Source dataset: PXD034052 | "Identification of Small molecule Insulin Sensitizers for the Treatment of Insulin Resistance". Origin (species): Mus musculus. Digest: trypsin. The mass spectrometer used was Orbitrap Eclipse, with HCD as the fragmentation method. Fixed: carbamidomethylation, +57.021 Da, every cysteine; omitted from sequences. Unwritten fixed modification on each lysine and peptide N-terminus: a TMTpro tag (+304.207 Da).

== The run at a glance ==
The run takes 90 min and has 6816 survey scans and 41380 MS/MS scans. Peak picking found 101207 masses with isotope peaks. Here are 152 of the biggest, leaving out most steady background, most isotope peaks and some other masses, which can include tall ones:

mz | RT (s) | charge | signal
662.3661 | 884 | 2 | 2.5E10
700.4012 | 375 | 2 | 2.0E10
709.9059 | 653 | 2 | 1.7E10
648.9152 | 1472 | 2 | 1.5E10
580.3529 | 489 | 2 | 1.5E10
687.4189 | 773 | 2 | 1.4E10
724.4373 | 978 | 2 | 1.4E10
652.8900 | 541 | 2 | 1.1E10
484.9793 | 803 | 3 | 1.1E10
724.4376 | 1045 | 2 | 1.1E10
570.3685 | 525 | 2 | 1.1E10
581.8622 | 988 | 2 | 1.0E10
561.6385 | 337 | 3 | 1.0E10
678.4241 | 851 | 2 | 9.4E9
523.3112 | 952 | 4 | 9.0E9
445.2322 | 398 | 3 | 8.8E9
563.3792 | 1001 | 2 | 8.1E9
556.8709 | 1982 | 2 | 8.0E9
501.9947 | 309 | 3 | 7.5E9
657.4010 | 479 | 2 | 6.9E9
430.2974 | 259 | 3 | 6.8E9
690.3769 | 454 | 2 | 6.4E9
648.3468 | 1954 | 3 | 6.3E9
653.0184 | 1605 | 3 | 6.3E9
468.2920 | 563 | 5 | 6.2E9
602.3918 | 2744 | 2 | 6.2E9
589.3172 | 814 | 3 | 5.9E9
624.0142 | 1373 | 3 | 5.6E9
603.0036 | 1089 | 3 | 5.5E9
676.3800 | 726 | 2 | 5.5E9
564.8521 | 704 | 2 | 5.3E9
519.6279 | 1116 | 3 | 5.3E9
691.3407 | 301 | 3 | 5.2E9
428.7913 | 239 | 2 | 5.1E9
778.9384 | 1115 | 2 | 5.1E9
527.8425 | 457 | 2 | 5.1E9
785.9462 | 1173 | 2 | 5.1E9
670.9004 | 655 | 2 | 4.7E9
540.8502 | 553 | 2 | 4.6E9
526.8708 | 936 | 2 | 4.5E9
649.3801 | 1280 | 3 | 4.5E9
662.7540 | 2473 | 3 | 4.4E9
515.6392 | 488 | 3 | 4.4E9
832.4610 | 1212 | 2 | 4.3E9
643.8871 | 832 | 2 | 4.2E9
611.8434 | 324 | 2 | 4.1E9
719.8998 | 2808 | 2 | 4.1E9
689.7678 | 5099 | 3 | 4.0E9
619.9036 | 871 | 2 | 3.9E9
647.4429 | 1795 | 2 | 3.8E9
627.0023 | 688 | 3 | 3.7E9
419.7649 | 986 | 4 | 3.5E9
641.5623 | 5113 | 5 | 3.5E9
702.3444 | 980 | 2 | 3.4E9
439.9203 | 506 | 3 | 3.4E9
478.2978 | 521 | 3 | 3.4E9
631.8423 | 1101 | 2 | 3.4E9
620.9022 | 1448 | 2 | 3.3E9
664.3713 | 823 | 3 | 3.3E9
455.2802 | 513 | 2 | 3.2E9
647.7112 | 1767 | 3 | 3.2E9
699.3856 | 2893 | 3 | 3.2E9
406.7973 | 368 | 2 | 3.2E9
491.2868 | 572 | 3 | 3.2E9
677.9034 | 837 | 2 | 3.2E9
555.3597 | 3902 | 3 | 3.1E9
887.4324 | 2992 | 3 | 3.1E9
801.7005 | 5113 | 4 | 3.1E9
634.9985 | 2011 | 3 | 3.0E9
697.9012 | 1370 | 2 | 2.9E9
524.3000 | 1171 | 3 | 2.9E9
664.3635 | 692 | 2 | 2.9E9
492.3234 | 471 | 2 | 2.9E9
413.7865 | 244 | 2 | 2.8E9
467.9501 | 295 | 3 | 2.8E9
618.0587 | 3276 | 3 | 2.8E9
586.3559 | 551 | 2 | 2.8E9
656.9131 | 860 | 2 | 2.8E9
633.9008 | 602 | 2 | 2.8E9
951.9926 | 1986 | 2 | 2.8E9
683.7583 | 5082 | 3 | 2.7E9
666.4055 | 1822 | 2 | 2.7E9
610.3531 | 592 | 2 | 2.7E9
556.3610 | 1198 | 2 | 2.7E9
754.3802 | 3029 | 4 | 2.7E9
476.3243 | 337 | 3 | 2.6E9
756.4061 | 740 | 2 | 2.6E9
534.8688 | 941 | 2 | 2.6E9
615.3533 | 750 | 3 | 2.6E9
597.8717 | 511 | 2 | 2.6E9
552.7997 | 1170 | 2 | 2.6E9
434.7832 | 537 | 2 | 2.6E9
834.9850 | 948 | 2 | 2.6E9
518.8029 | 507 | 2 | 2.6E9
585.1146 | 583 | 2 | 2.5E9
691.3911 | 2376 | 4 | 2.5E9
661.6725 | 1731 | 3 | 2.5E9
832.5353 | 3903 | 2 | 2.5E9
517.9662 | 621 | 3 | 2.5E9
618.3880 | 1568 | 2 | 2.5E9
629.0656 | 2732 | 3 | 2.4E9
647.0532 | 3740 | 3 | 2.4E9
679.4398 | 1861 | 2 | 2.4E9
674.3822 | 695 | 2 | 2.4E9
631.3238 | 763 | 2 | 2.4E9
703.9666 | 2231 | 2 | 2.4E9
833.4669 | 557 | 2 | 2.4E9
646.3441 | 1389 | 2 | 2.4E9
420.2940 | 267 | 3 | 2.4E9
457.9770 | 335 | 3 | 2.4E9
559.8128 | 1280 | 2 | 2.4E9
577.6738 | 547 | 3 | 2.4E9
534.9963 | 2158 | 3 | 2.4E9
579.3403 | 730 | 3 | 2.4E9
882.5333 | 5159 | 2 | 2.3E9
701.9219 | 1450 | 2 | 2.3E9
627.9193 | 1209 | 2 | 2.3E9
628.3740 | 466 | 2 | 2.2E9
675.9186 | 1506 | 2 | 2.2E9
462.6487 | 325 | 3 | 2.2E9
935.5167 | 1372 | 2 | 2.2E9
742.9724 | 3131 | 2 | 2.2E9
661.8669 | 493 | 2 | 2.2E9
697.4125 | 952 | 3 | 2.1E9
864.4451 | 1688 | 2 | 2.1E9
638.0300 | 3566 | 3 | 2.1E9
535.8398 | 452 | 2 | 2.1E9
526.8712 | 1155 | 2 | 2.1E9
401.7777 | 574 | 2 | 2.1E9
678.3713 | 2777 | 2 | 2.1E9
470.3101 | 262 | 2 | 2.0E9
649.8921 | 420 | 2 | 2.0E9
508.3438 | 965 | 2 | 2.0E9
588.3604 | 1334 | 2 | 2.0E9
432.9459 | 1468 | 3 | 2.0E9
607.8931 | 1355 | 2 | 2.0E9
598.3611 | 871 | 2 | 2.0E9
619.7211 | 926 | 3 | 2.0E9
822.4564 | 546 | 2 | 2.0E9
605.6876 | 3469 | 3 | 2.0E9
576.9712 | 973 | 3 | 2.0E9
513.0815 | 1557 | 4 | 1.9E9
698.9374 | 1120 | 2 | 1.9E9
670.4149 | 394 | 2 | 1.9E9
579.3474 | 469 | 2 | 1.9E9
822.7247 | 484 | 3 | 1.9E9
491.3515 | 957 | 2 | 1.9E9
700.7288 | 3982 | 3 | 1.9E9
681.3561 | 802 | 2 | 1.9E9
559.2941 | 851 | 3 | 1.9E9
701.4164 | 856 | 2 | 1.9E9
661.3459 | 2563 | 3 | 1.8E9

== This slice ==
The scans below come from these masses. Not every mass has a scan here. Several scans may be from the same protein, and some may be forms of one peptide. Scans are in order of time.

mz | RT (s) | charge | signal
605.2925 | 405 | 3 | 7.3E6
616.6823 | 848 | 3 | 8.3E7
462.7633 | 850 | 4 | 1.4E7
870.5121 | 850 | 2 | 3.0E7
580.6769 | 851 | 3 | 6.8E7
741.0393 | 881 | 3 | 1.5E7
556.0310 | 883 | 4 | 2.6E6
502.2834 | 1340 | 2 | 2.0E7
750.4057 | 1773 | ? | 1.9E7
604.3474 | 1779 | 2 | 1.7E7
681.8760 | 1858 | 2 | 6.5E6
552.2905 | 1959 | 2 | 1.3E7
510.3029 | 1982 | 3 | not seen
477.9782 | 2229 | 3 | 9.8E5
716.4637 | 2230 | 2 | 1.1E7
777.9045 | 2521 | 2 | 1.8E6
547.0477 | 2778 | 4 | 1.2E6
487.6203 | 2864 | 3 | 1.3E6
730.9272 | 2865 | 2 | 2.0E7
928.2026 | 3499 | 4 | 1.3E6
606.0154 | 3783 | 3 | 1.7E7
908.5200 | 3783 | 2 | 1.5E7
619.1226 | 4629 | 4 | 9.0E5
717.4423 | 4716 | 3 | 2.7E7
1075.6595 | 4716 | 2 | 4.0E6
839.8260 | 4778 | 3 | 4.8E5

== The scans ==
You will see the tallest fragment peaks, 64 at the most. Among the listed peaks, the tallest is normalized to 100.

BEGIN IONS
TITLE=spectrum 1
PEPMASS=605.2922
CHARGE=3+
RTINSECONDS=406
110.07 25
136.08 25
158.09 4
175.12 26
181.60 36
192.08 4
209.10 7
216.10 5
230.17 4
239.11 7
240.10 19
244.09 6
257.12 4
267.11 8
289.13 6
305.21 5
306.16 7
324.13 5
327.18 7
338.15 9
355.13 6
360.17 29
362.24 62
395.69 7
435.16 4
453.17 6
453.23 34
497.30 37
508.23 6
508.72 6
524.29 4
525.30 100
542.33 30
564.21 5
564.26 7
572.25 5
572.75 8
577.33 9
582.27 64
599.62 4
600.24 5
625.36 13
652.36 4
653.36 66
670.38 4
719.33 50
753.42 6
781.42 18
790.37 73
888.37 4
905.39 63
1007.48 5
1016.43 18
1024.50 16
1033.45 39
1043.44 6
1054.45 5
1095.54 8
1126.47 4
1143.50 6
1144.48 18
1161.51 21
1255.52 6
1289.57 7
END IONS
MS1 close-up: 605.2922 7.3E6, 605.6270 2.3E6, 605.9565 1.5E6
Explained peaks: b2 525.30, y6 790.37, b3 653.36, y4 582.27, y7 905.39, b1 362.24, y5 719.33, y8 1033.45, a2 497.30, y3 453.23, y5^2+ 360.17, y1 175.12, imm Y 136.08, imm H 110.07, y9 1161.51, y8-NH3 1016.43, b4 781.42, y9-NH3 1144.48, b6 1024.50, a3 625.36, internal AHE 338.15, b7 1095.54, y9-NH3^2+ 572.75, internal HE 267.11, y4-H2O 564.26, internal HE-CO 239.11, y2 306.16, y10 1289.57, internal AH 209.10, y6^2+ 395.69, a4 753.42, internal QD 244.09, y2-NH3 289.13, y8-H2O^2+ 508.23, y9-H2O 1143.50, internal DAHE 453.17, y8-NH3^2+ 508.72, internal DAH 324.13, internal QD-CO 216.10, y9-H2O^2+ 572.25, b6-NH3 1007.48, tag ion 305.21, y7-NH3 888.37, internal QQ 257.12, parent-NH3^3+ 599.62, y1-NH3 158.09
Candidates:
1. GYQQQDAHEFMR (99%)

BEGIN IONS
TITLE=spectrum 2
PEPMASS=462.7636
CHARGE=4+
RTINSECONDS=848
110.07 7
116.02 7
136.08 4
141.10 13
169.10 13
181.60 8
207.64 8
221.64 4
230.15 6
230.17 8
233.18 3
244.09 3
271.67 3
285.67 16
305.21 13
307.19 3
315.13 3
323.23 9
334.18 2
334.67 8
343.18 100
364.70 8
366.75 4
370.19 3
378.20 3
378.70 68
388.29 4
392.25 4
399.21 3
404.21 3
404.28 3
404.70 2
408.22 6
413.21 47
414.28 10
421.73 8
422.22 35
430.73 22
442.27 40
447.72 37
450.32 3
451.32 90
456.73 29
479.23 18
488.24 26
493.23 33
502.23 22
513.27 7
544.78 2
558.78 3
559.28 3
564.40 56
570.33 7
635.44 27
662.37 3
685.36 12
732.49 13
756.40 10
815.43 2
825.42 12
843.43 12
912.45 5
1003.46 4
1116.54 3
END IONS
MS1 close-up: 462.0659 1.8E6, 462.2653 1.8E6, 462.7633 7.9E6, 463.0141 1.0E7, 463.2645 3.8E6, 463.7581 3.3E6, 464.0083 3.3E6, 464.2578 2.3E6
Explained peaks: b3^2+ 343.18, y1 451.32, b4^2+ 378.70, y2 564.40, b5-H2O^2+ 413.21, b1 442.27, b5^2+ 422.22, b6-H2O^2+ 493.23, y3 635.44, b6^2+ 502.23, b2^2+ 285.67, tag ion 305.21, internal PA-CO 141.10, y4 732.49, internal PA 169.10, b5 843.43, b5-H2O 825.42, b3 685.36, a1 414.28, b4 756.40, b3-NH3^2+ 334.67, imm H 110.07, b2 570.33, b6 1003.46, y4^2+ 366.75, b1^2+ 221.64, internal QD 244.09, b4-NH3^2+ 370.19, b7^2+ isotope 559.28, b7^2+ 558.78, internal QDA 315.13, b7 1116.54, a5 815.43, b3-H2O^2+ 334.18
Candidates:
1. HQDASCLPALK (99%)

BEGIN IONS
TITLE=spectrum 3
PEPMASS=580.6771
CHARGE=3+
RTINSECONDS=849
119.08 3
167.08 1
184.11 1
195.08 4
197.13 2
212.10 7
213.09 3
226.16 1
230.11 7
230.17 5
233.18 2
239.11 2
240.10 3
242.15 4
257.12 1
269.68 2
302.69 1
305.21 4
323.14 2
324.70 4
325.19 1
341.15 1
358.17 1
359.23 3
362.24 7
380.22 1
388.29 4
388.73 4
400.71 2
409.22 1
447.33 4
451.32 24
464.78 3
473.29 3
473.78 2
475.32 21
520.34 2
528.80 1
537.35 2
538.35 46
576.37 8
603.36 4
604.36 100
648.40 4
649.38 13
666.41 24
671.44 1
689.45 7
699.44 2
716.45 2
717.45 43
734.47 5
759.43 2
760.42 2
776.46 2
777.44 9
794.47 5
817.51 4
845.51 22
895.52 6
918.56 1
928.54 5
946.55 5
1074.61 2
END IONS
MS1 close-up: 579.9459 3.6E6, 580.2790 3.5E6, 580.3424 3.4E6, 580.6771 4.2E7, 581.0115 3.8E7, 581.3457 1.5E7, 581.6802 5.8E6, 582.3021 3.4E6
Explained peaks: b3 604.36, y2 538.35, b4 717.45, y3 666.41, y1 451.32, b5 845.51, b2 475.32, y3-NH3 649.38, y4-NH3 777.44, a3 576.37, b1 362.24, internal QT 230.11, a4 689.45, internal QT-H2O 212.10, y5 895.52, b6-H2O 928.54, y4 794.47, b6 946.55, tag ion 305.21, y3-H2O^2+ 324.70, y4-H2O^2+ 388.73, y3-H2O 648.40, a5 817.51, a2 447.33, internal LQ 242.15, y2^2+ 269.68, b4-H2O 699.44, y2-H2O 520.34, y4-H2O 776.46, b7 1074.61, internal QQ 257.12, y1^2+ 226.16, a6 918.56, internal QTQ 358.17
Candidates:
1. GLELQTQQSK (99%)

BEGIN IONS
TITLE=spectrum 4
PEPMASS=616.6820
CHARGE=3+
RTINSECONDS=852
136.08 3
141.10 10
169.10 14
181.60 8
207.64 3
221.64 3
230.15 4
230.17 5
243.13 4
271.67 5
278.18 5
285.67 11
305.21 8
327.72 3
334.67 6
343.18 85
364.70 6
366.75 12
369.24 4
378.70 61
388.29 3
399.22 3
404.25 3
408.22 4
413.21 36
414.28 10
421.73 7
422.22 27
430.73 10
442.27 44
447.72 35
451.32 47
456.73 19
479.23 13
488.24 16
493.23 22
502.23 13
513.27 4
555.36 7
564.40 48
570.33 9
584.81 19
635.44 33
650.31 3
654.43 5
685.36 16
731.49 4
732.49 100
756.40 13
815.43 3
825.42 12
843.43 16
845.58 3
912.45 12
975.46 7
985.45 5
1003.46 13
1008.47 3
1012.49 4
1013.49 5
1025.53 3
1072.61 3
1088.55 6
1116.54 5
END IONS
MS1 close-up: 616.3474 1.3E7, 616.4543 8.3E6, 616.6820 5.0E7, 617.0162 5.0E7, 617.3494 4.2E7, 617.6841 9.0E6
The same neutral mass as scan 2, at another charge and at about the same time. Shared peaks include that scan's b6, b6^2+, b7, y1, y2, y3, y4 and y4^2+.
Explained peaks: y4 732.49, b3^2+ 343.18, b4^2+ 378.70, y2 564.40, y1 451.32, b1 442.27, b5-H2O^2+ 413.21, y3 635.44, b5^2+ 422.22, b6-H2O^2+ 493.23, b3 685.36, b5 843.43, internal PA 169.10, b6^2+ 502.23, b6 1003.46, b4 756.40, b5-H2O 825.42, y4^2+ 366.75, b2^2+ 285.67, internal PA-CO 141.10, a1 414.28, b2 570.33, tag ion 305.21, a6 975.46, a7 1088.55, b3-NH3^2+ 334.67, b7 1116.54, b6-H2O 985.45, y5 845.58, a5 815.43, b1^2+ 221.64
Candidates:
1. HQDASCLPALK (99%)

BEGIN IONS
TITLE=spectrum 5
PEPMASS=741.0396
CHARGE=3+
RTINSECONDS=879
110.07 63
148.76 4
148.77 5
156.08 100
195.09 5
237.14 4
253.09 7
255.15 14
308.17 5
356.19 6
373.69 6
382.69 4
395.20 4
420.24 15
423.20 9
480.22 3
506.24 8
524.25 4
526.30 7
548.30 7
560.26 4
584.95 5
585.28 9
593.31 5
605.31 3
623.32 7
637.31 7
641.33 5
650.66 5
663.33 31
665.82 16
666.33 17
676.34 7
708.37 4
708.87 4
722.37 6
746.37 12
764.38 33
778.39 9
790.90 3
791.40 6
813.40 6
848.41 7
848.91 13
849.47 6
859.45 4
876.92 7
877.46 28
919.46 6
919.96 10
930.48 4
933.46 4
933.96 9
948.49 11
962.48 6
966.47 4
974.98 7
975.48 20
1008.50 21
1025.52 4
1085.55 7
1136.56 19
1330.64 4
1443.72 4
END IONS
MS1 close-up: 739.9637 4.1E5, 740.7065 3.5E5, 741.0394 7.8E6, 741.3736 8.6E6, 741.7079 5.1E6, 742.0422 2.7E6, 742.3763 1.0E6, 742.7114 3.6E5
Explained peaks: y1 156.08, imm H 110.07, b4 764.38, b3 663.33, b5 877.46, b6 1008.50, b15-NH3^2+ 975.48, b7 1136.56, b9^2+ isotope 666.33, b9^2+ 665.82, b1 420.24, y2 255.15, b12^2+ isotope 848.91, b4-H2O 746.37, y9 948.49, internal GIHD 423.20, b14^2+ isotope 933.96, y7 778.39, internal HD 253.09, b13^2+ 876.92, b12^2+ 848.41, b15-H2O^2+ 974.98, y5 526.30, y6-H2O 623.32, y10 1085.55, b8^2+ 637.31, b2 548.30, b10^2+ 722.37, a5 849.47, b11^2+ isotope 791.40, y3 356.19, y6 641.33, internal HGI 308.17, internal HG 195.09, b5-H2O 859.45, b10 1443.72, b14^2+ 933.46, b9 1330.64, y9-H2O 930.48, y2-H2O 237.14, b11^2+ 790.90
Candidates:
1. DQDTLMQHGIHDGLTVH (99%)

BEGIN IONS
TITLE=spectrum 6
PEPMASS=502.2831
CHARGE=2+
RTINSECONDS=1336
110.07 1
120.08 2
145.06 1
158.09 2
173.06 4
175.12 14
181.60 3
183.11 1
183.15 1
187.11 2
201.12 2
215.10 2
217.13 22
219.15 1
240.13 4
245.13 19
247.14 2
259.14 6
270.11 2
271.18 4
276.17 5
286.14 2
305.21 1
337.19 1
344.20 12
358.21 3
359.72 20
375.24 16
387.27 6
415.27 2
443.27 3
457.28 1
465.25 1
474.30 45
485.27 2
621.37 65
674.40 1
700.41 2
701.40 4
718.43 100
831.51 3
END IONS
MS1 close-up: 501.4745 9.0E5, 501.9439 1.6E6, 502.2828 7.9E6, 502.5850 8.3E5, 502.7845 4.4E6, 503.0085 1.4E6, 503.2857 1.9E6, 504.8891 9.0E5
Explained peaks: -
Candidates: not identified

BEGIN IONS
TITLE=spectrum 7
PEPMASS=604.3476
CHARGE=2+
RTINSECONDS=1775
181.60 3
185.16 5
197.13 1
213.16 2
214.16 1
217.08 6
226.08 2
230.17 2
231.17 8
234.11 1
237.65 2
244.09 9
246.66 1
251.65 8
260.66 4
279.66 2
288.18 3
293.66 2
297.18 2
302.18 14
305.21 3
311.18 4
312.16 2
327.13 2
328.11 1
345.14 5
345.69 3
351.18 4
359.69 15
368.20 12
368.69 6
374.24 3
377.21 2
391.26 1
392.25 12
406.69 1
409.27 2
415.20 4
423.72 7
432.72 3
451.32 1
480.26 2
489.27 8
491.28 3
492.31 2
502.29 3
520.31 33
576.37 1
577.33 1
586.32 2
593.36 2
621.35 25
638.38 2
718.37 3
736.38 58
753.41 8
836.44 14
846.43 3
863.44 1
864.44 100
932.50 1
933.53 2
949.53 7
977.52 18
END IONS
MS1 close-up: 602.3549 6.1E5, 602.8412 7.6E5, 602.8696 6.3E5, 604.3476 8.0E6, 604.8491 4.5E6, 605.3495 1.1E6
Explained peaks: b5 864.44, b4 736.38, b2 520.31, b3 621.35, b6 977.52, a5 836.44, b1 392.25, internal DQ 244.09, y2 231.17, a6 949.53, internal TD 217.08, internal QTD 345.14, b2-H2O 502.29, tag ion 305.21, b4-H2O 718.37, b5-H2O 846.43, a2 492.31, y2-H2O 213.16, internal QTD-H2O 327.13, a3 593.36
Candidates:
1. SQTDQLVL (99%)

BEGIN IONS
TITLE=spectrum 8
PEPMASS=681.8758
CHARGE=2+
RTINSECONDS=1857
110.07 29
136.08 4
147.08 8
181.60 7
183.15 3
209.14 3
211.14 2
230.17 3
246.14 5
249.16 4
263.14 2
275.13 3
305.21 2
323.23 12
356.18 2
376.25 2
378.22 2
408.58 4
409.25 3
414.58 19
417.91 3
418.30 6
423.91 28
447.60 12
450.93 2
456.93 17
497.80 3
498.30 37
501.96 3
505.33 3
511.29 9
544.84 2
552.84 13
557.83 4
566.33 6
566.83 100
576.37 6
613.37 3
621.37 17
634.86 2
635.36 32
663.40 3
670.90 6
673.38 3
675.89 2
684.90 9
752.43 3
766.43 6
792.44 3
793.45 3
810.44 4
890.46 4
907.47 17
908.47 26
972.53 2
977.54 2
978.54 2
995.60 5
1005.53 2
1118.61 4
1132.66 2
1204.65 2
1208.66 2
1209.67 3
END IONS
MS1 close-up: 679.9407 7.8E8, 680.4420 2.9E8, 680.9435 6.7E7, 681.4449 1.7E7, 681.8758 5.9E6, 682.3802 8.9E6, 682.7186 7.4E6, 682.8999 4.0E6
Explained peaks: b6 907.47, y1 147.08, b1 418.30, b3 576.37, y2 246.14, b5 792.44, b2 505.33, b4 663.40, tag ion 305.21
Candidates:
1. LSASEDPLVQ (90%)

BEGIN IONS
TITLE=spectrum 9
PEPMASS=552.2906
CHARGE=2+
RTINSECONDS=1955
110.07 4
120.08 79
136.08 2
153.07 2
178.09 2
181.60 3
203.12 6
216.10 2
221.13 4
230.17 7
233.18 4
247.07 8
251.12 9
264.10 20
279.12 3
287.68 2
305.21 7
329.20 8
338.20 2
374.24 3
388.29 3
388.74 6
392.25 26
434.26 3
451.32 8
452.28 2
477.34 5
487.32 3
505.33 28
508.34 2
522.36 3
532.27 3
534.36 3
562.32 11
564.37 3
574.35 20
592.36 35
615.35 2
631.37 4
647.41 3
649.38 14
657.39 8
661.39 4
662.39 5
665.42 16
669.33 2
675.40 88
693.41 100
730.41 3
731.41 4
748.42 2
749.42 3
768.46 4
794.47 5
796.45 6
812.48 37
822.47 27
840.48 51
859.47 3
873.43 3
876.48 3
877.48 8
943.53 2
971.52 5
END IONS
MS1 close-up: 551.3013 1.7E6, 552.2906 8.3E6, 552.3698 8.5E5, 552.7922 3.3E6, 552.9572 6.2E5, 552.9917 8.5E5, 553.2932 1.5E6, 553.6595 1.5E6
Explained peaks: b4 693.41, b4-H2O 675.40, imm F 120.08, b5 840.48, a5 812.48, b3 592.36, b2 505.33, b5-H2O 822.47, b1 392.25, y2 264.10, b3-H2O 574.35, a4 665.42, internal FM-CO 251.12, y2-NH3 247.07, tag ion 305.21, a2 477.34, b6 971.52, b2-H2O 487.32, a3 564.37, internal FM 279.12, a6 943.53
Candidates:
1. SLSTFMN (99%)

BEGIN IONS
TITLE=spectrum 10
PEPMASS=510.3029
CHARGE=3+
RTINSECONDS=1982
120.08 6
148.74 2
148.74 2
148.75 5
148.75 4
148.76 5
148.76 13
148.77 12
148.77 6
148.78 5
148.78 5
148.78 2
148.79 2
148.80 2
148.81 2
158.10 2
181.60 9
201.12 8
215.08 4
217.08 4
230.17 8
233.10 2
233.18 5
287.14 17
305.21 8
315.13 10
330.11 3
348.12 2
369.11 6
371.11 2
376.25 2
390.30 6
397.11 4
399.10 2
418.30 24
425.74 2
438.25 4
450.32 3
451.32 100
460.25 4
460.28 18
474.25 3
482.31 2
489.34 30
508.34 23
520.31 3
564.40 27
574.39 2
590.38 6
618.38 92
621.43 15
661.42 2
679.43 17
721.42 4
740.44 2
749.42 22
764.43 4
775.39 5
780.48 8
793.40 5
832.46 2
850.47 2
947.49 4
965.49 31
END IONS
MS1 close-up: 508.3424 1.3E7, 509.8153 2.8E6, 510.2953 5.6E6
Explained peaks: y1 451.32, b3 618.38, b6 965.49, b2 489.34, y2 564.40, b1 418.30, b4 749.42, y3 679.43, y4 780.48, tag ion 305.21, a1 390.30, a3 590.38, internal TD 217.08, internal MT-H2O 215.08, a4 721.42, b6-H2O 947.49, internal MTD-H2O 330.11, y3-H2O 661.42, b5 850.47, internal MT 233.10, b5-H2O 832.46, internal MTD 348.12
Candidates:
1. IAEMTDIK (99%)

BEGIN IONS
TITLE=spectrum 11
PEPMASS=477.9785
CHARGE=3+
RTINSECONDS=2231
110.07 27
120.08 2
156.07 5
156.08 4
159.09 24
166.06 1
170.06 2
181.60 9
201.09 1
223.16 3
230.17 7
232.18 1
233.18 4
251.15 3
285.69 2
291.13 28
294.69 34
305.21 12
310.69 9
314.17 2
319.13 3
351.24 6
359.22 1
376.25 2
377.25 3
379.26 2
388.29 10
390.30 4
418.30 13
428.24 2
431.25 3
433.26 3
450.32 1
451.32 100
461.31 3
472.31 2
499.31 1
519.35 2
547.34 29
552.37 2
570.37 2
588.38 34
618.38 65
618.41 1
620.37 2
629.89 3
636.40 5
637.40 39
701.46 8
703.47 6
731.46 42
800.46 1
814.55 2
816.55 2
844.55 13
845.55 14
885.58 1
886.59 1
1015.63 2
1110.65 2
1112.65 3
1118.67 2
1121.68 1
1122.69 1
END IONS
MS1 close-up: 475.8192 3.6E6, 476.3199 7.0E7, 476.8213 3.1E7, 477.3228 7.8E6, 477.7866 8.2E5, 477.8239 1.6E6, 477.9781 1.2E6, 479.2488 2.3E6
Explained peaks: y1 451.32, b3 618.38, b4 731.46, y2 588.38, y2^2+ 294.69, b2 547.34, imm H 110.07, b5 isotope 845.55, b5 844.55, b1 418.30, tag ion 305.21, y3 701.46, a4 703.47, y3^2+ 351.24, a1 390.30, internal LH 251.15, internal LH-CO 223.16, a5 816.55, a2 519.35, internal EAL 314.17, y4 814.55, y2-H2O 570.37, y5 isotope 886.59, y5 885.58, internal EA 201.09
Candidates:
1. IEALLHK (99%)

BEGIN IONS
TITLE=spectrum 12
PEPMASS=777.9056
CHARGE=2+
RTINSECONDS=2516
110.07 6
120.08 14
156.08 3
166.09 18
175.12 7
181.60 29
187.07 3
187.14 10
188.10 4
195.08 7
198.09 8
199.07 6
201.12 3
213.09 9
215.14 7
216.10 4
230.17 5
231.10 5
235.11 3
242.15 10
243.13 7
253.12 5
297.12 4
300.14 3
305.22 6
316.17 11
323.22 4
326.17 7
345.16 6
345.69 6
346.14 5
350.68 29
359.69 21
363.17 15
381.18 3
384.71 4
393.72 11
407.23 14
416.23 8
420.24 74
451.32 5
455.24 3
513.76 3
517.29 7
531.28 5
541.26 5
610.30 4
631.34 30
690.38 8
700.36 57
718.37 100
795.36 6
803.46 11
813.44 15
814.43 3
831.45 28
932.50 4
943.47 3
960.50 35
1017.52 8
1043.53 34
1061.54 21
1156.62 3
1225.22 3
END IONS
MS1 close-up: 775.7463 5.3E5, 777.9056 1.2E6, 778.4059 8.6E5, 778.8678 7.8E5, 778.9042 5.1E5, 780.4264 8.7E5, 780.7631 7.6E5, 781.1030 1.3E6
Explained peaks: b4 718.37, b1 420.24, b4-H2O 700.36, b6 960.50, b7-H2O 1043.53, b3 631.34, b5 831.45, b7 1061.54, y1 166.09, b5-H2O 813.44, y3-H2O 363.17, imm F 120.08, a5 803.46, internal TL-CO 187.14, internal LQ 242.15, internal ET-H2O 213.09, internal QS-H2O 198.09, a4 690.38, internal TL 215.14, b2 517.29, internal IE 243.13, tag ion 305.22, y2 253.12, internal PNSIE 541.26, internal ET 231.10, internal QS 216.10, a6 932.50, internal QS-CO 188.10, b5-NH3 814.43, y3 381.18, y2-H2O 235.11, internal SI 201.12, b6-NH3 943.47, b8-H2O 1156.62
Candidates:
1. DPNSIETLQSF (99%)

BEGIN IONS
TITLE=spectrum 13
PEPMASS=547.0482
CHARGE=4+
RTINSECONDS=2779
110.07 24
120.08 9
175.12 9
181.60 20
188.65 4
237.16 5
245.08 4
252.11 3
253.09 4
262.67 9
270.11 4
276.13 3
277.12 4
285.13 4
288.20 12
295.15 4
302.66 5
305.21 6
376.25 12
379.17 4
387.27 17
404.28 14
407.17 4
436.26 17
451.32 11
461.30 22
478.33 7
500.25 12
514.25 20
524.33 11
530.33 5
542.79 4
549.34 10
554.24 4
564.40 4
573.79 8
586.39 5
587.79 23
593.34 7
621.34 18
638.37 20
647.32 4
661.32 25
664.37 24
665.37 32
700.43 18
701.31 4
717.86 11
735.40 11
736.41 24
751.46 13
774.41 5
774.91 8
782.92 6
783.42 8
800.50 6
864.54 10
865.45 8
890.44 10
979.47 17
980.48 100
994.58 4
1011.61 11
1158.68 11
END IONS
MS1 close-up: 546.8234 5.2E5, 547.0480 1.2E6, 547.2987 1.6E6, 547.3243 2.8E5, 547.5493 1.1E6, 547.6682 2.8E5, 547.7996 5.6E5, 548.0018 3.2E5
Explained peaks: b9^2+ 661.32, imm H 110.07, b8^2+ 587.79, b2 461.30, b7^2+ 514.25, y5 638.37, b3 621.34, y3 387.27, b1 404.28, y6 751.46, y2 288.20, y8 1011.61, y4 524.33, b10^2+ 717.86, y9 1158.68, y7 864.54, b6 890.44, y4^2+ 262.67, y1 175.12, imm F 120.08, y13^2+ isotope 783.42, a3 593.34, tag ion 305.21, y13^2+ 782.92, parent-NH3^4+ 542.79, internal PGD 270.11, internal PGDH 407.17, internal HF 285.13, internal FF 295.15, internal PGDHF 554.24, internal PGDHFF 701.31, y8-NH3 994.58, internal DH 253.09, internal NH 252.11
Candidates:
1. VGCPGDHFFLLNHVLR (99%)

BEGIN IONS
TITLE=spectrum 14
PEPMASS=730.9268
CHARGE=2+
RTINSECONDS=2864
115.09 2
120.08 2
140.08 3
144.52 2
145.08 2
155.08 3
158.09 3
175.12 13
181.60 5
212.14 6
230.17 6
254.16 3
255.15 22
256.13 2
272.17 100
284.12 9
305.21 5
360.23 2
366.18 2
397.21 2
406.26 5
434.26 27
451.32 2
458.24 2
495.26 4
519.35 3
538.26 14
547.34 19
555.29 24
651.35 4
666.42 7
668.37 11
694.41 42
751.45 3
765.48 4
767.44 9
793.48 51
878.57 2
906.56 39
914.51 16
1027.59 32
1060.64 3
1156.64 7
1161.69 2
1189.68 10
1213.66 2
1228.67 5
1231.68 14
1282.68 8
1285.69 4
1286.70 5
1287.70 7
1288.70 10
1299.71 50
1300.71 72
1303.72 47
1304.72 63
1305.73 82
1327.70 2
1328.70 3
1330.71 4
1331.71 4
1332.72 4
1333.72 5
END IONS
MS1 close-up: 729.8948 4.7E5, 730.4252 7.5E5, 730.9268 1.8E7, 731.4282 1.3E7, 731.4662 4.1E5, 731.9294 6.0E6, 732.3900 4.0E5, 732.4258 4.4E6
Explained peaks: y2 272.17, b4 793.48, b3 694.41, b5 906.56, y9 1027.59, b1 434.26, y5 555.29, y2-NH3 255.15, b2 547.34, y8 914.51, y5-NH3 538.26, y1 175.12, y6 668.37, b8 1189.68, internal PGE 284.12, y7 767.44, a3 666.42, a1 406.26, tag ion 305.21, a4 765.48, y6-NH3 651.35, internal PG 155.08, y2-H2O 254.16, b7 1060.64, a2 519.35, y1-NH3 158.09, internal LFV 360.23, a5 878.57, internal LPGE 397.21, imm F 120.08, a8 1161.69, y4 458.24
Candidates:
1. ELFVLPGEPR (99%)

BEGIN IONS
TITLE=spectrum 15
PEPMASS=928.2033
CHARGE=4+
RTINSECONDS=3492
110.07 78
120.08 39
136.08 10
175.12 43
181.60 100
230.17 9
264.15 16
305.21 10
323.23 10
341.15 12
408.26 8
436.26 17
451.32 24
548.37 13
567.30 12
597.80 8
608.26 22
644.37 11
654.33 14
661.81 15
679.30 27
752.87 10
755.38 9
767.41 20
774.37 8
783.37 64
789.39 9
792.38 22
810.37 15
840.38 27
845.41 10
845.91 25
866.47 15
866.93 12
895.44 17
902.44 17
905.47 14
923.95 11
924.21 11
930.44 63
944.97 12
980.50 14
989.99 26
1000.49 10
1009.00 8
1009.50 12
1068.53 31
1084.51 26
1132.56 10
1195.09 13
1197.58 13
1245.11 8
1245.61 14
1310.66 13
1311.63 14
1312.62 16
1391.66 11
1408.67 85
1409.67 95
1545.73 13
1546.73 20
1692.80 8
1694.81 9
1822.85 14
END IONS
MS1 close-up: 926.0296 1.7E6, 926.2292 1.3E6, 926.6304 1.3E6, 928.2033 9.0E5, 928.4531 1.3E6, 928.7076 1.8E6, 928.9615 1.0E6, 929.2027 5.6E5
Explained peaks: y13 isotope 1409.67, y13 1408.67, imm H 110.07, b4 783.37, b5 930.44, y1 175.12, imm F 120.08, y10 1068.53, y7 679.30, b7 1084.51, b13^2+ isotope 845.91, y6 608.26, y8 792.38, y14 isotope 1546.73, b1 436.26, a5 902.44, b21-NH3^2+ 1312.62, b9^2+ 661.81, y9 905.47, y12 1311.63, b3 654.33, y11 1197.58, y14 1545.73, b2 567.30, b16^2+ isotope 1009.50, internal PNE 341.15, tag ion 305.21, b16-NH3^2+ 1000.49, imm Y 136.08, b13^2+ 845.41, a4 755.38, y15 1692.80, b16^2+ 1009.00, a1 408.26, y8-H2O 774.37
Candidates:
1. MMSEFPGHTGPVNVVEFHPNEYLLASGSSDR with an M+1 precursor (95%)

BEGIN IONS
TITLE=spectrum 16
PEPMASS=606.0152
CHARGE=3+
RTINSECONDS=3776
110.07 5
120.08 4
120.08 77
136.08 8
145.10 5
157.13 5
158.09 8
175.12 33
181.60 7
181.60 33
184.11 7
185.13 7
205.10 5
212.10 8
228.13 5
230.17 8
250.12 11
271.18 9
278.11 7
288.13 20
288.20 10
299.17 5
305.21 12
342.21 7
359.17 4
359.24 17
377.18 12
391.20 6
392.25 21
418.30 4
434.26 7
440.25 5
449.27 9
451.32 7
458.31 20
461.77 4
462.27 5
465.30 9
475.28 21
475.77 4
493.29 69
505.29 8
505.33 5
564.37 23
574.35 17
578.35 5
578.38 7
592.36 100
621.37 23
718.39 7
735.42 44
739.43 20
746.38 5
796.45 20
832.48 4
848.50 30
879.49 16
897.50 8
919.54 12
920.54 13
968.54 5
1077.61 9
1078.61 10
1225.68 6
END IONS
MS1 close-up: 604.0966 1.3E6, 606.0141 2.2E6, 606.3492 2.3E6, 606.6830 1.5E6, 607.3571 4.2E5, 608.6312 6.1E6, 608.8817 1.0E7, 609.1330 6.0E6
Explained peaks: b3 592.36, imm F 120.08, b2 493.29, y6 735.42, y1 175.12, y7 848.50, a3 564.37, y5 621.37, b1 392.25, b2-H2O 475.28, b4 739.43, y4 458.31, b5 796.45, b3-H2O 574.35, y3 359.24, b6-H2O 879.49, y8 isotope 920.54, internal NYV 377.18, y8 919.54, tag ion 305.21, internal NY-CO 250.12, y2 288.20, y10 isotope 1078.61, y10 1077.61, y2-NH3 271.18, a2 465.30, imm Y 136.08, b6 897.50, y1-NH3 158.09, internal AL 185.13, internal NY 278.11, y3-NH3 342.21, y6-NH3 718.39, internal LNY 391.20, internal FG 205.10, internal ALN 299.17, internal LN 228.13, internal AL-CO 157.13, b7 968.54
Candidates:
1. STVFGTALNYVALR (99%)

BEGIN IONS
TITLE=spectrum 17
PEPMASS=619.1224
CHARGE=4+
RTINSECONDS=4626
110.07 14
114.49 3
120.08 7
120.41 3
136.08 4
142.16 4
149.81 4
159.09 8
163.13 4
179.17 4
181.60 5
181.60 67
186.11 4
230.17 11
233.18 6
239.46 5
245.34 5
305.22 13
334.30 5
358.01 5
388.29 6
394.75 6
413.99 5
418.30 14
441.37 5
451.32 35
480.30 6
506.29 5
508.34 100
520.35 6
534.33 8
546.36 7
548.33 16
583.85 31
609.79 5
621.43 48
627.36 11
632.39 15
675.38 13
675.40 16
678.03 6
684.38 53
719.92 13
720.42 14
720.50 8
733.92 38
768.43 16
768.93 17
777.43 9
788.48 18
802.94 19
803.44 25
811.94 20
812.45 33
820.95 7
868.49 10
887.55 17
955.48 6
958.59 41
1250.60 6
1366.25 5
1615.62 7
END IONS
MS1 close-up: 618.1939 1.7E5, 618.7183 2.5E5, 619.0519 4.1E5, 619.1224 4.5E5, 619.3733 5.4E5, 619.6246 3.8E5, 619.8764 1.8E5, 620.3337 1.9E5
Explained peaks: y2 508.34, b10^2+ 684.38, y3 621.43, b6 958.59, b11^2+ 733.92, y1 451.32, b13-H2O^2+ isotope 812.45, b8^2+ 583.85, b13-H2O^2+ 811.94, b4 788.48, b5 887.55, b12-H2O^2+ isotope 768.93, b3 675.40, b7^2+ 548.33, b12-H2O^2+ 768.43, imm H 110.07, b1 418.30, b10-H2O^2+ 675.38, tag ion 305.22, b9^2+ 627.36, b14-H2O^2+ 868.49, b12^2+ 777.43, y4 720.50, b13^2+ 820.95, b2 546.36
Candidates:
1. LQEIVAHASNVSSLVLGK (99%)

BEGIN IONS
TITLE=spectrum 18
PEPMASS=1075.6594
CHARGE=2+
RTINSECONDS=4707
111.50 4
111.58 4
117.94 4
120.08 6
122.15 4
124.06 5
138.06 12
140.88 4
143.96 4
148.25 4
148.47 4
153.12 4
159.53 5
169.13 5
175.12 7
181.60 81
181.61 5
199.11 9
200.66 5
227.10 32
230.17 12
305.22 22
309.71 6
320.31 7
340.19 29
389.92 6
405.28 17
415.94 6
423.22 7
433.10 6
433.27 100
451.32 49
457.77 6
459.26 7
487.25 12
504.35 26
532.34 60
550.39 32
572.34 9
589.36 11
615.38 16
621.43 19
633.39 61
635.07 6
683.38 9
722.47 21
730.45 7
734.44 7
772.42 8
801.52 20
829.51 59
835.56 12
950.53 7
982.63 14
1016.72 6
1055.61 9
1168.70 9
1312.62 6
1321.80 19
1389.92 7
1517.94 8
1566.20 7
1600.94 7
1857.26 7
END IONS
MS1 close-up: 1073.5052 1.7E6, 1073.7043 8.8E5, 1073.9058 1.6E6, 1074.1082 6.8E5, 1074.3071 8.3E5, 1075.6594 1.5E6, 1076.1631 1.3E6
Explained peaks: b1 433.27, b3 633.39, b2 532.34, b5 829.51, y1 451.32, y2 550.39, internal PE 227.10, internal PEL 340.19, a2 504.35, tag ion 305.22, y4 722.47, a5 801.52, y9 1321.80, y3 621.43, a1 405.28, b3-H2O 615.38, y6 982.63, internal PELF 487.25, y5 835.56, b8 1168.70, internal TP 199.11, b7 1055.61, internal PVPELF 683.38, y11 1517.94, b12 1600.94, internal PVPE 423.22, b4 730.45, imm F 120.08
Candidates:
1. QVTPVPELFLTAVK (99%)

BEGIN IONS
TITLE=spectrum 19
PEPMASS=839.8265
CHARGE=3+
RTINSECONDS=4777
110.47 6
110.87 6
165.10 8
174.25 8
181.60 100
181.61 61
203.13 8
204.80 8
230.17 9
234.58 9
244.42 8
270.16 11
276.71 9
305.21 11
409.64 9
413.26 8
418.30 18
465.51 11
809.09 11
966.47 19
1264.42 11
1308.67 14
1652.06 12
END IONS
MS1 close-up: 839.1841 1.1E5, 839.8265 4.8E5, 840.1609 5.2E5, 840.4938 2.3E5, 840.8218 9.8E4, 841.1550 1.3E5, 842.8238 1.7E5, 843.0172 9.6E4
Explained peaks: -
Candidates: unassigned

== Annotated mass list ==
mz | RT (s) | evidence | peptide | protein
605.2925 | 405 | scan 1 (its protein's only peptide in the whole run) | GYQQQDAHEFMR | Usp3 (rests on one peptide)
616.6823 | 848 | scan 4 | HQDASCLPALK | Pitrm1
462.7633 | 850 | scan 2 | HQDASCLPALK | Pitrm1
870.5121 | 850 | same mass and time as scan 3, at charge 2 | GLELQTQQSK | Pitrm1
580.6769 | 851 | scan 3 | GLELQTQQSK | Pitrm1
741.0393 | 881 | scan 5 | DQDTLMQHGIHDGLTVH | Ubqln2
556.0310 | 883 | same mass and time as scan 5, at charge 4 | DQDTLMQHGIHDGLTVH | Ubqln2
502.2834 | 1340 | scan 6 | not assigned | -
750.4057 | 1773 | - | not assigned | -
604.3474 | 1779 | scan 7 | SQTDQLVL | Ubqln2
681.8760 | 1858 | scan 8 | LSASEDPLVQ | Lss
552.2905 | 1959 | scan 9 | SLSTFMN | Pitrm1
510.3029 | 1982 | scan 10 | IAEMTDIK | Pitrm1
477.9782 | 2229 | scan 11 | IEALLHK | Pitrm1
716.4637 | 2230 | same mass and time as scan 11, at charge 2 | IEALLHK | Pitrm1
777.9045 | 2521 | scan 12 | DPNSIETLQSF | Pitrm1
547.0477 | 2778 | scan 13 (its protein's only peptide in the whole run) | VGCPGDHFFLLNHVLR | Epg5 (rests on one peptide)
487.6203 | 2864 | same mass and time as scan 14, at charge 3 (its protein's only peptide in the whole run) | ELFVLPGEPR | Lrp8 (rests on one peptide)
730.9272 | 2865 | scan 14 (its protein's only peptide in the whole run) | ELFVLPGEPR | Lrp8 (rests on one peptide)
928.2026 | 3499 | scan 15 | MMSEFPGHTGPVNVVEFHPNEYLLASGSSDR with an M+1 precursor | Katnb1
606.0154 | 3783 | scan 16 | STVFGTALNYVALR | Lss
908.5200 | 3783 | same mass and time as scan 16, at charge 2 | STVFGTALNYVALR | Lss
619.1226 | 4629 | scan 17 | LQEIVAHASNVSSLVLGK | Katnb1
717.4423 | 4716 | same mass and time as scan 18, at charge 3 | QVTPVPELFLTAVK | Pitrm1
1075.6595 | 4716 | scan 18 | QVTPVPELFLTAVK | Pitrm1
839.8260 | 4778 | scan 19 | not assigned | -

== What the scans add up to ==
- Scans 2, 3, 4, 9, 10, 11, 12 and 18: 7 peptides of Presequence protease, mitochondrial (Pitrm1, Q8K411). These scans cover residues 53-66, 130-136, 425-431, 541-561, 752-759 and 924-934 of its 1036 residues.
- Scans 5 and 7: 2 peptides of Ubiquilin-2 (Ubqln2, Q9QZM0). These scans cover residues 67-74 and 83-99 of its 638 residues.
- Scans 8 and 16: 2 peptides of Lanosterol synthase (Lss, Q8BLN5). These scans cover residues 150-163 and 249-258 of its 733 residues.
- Scans 15 and 17: 2 peptides of Katanin p80 WD40 repeat-containing subunit B1 (Katnb1, Q8BG40). These scans cover residues 13-30 and 181-211 of its 658 residues.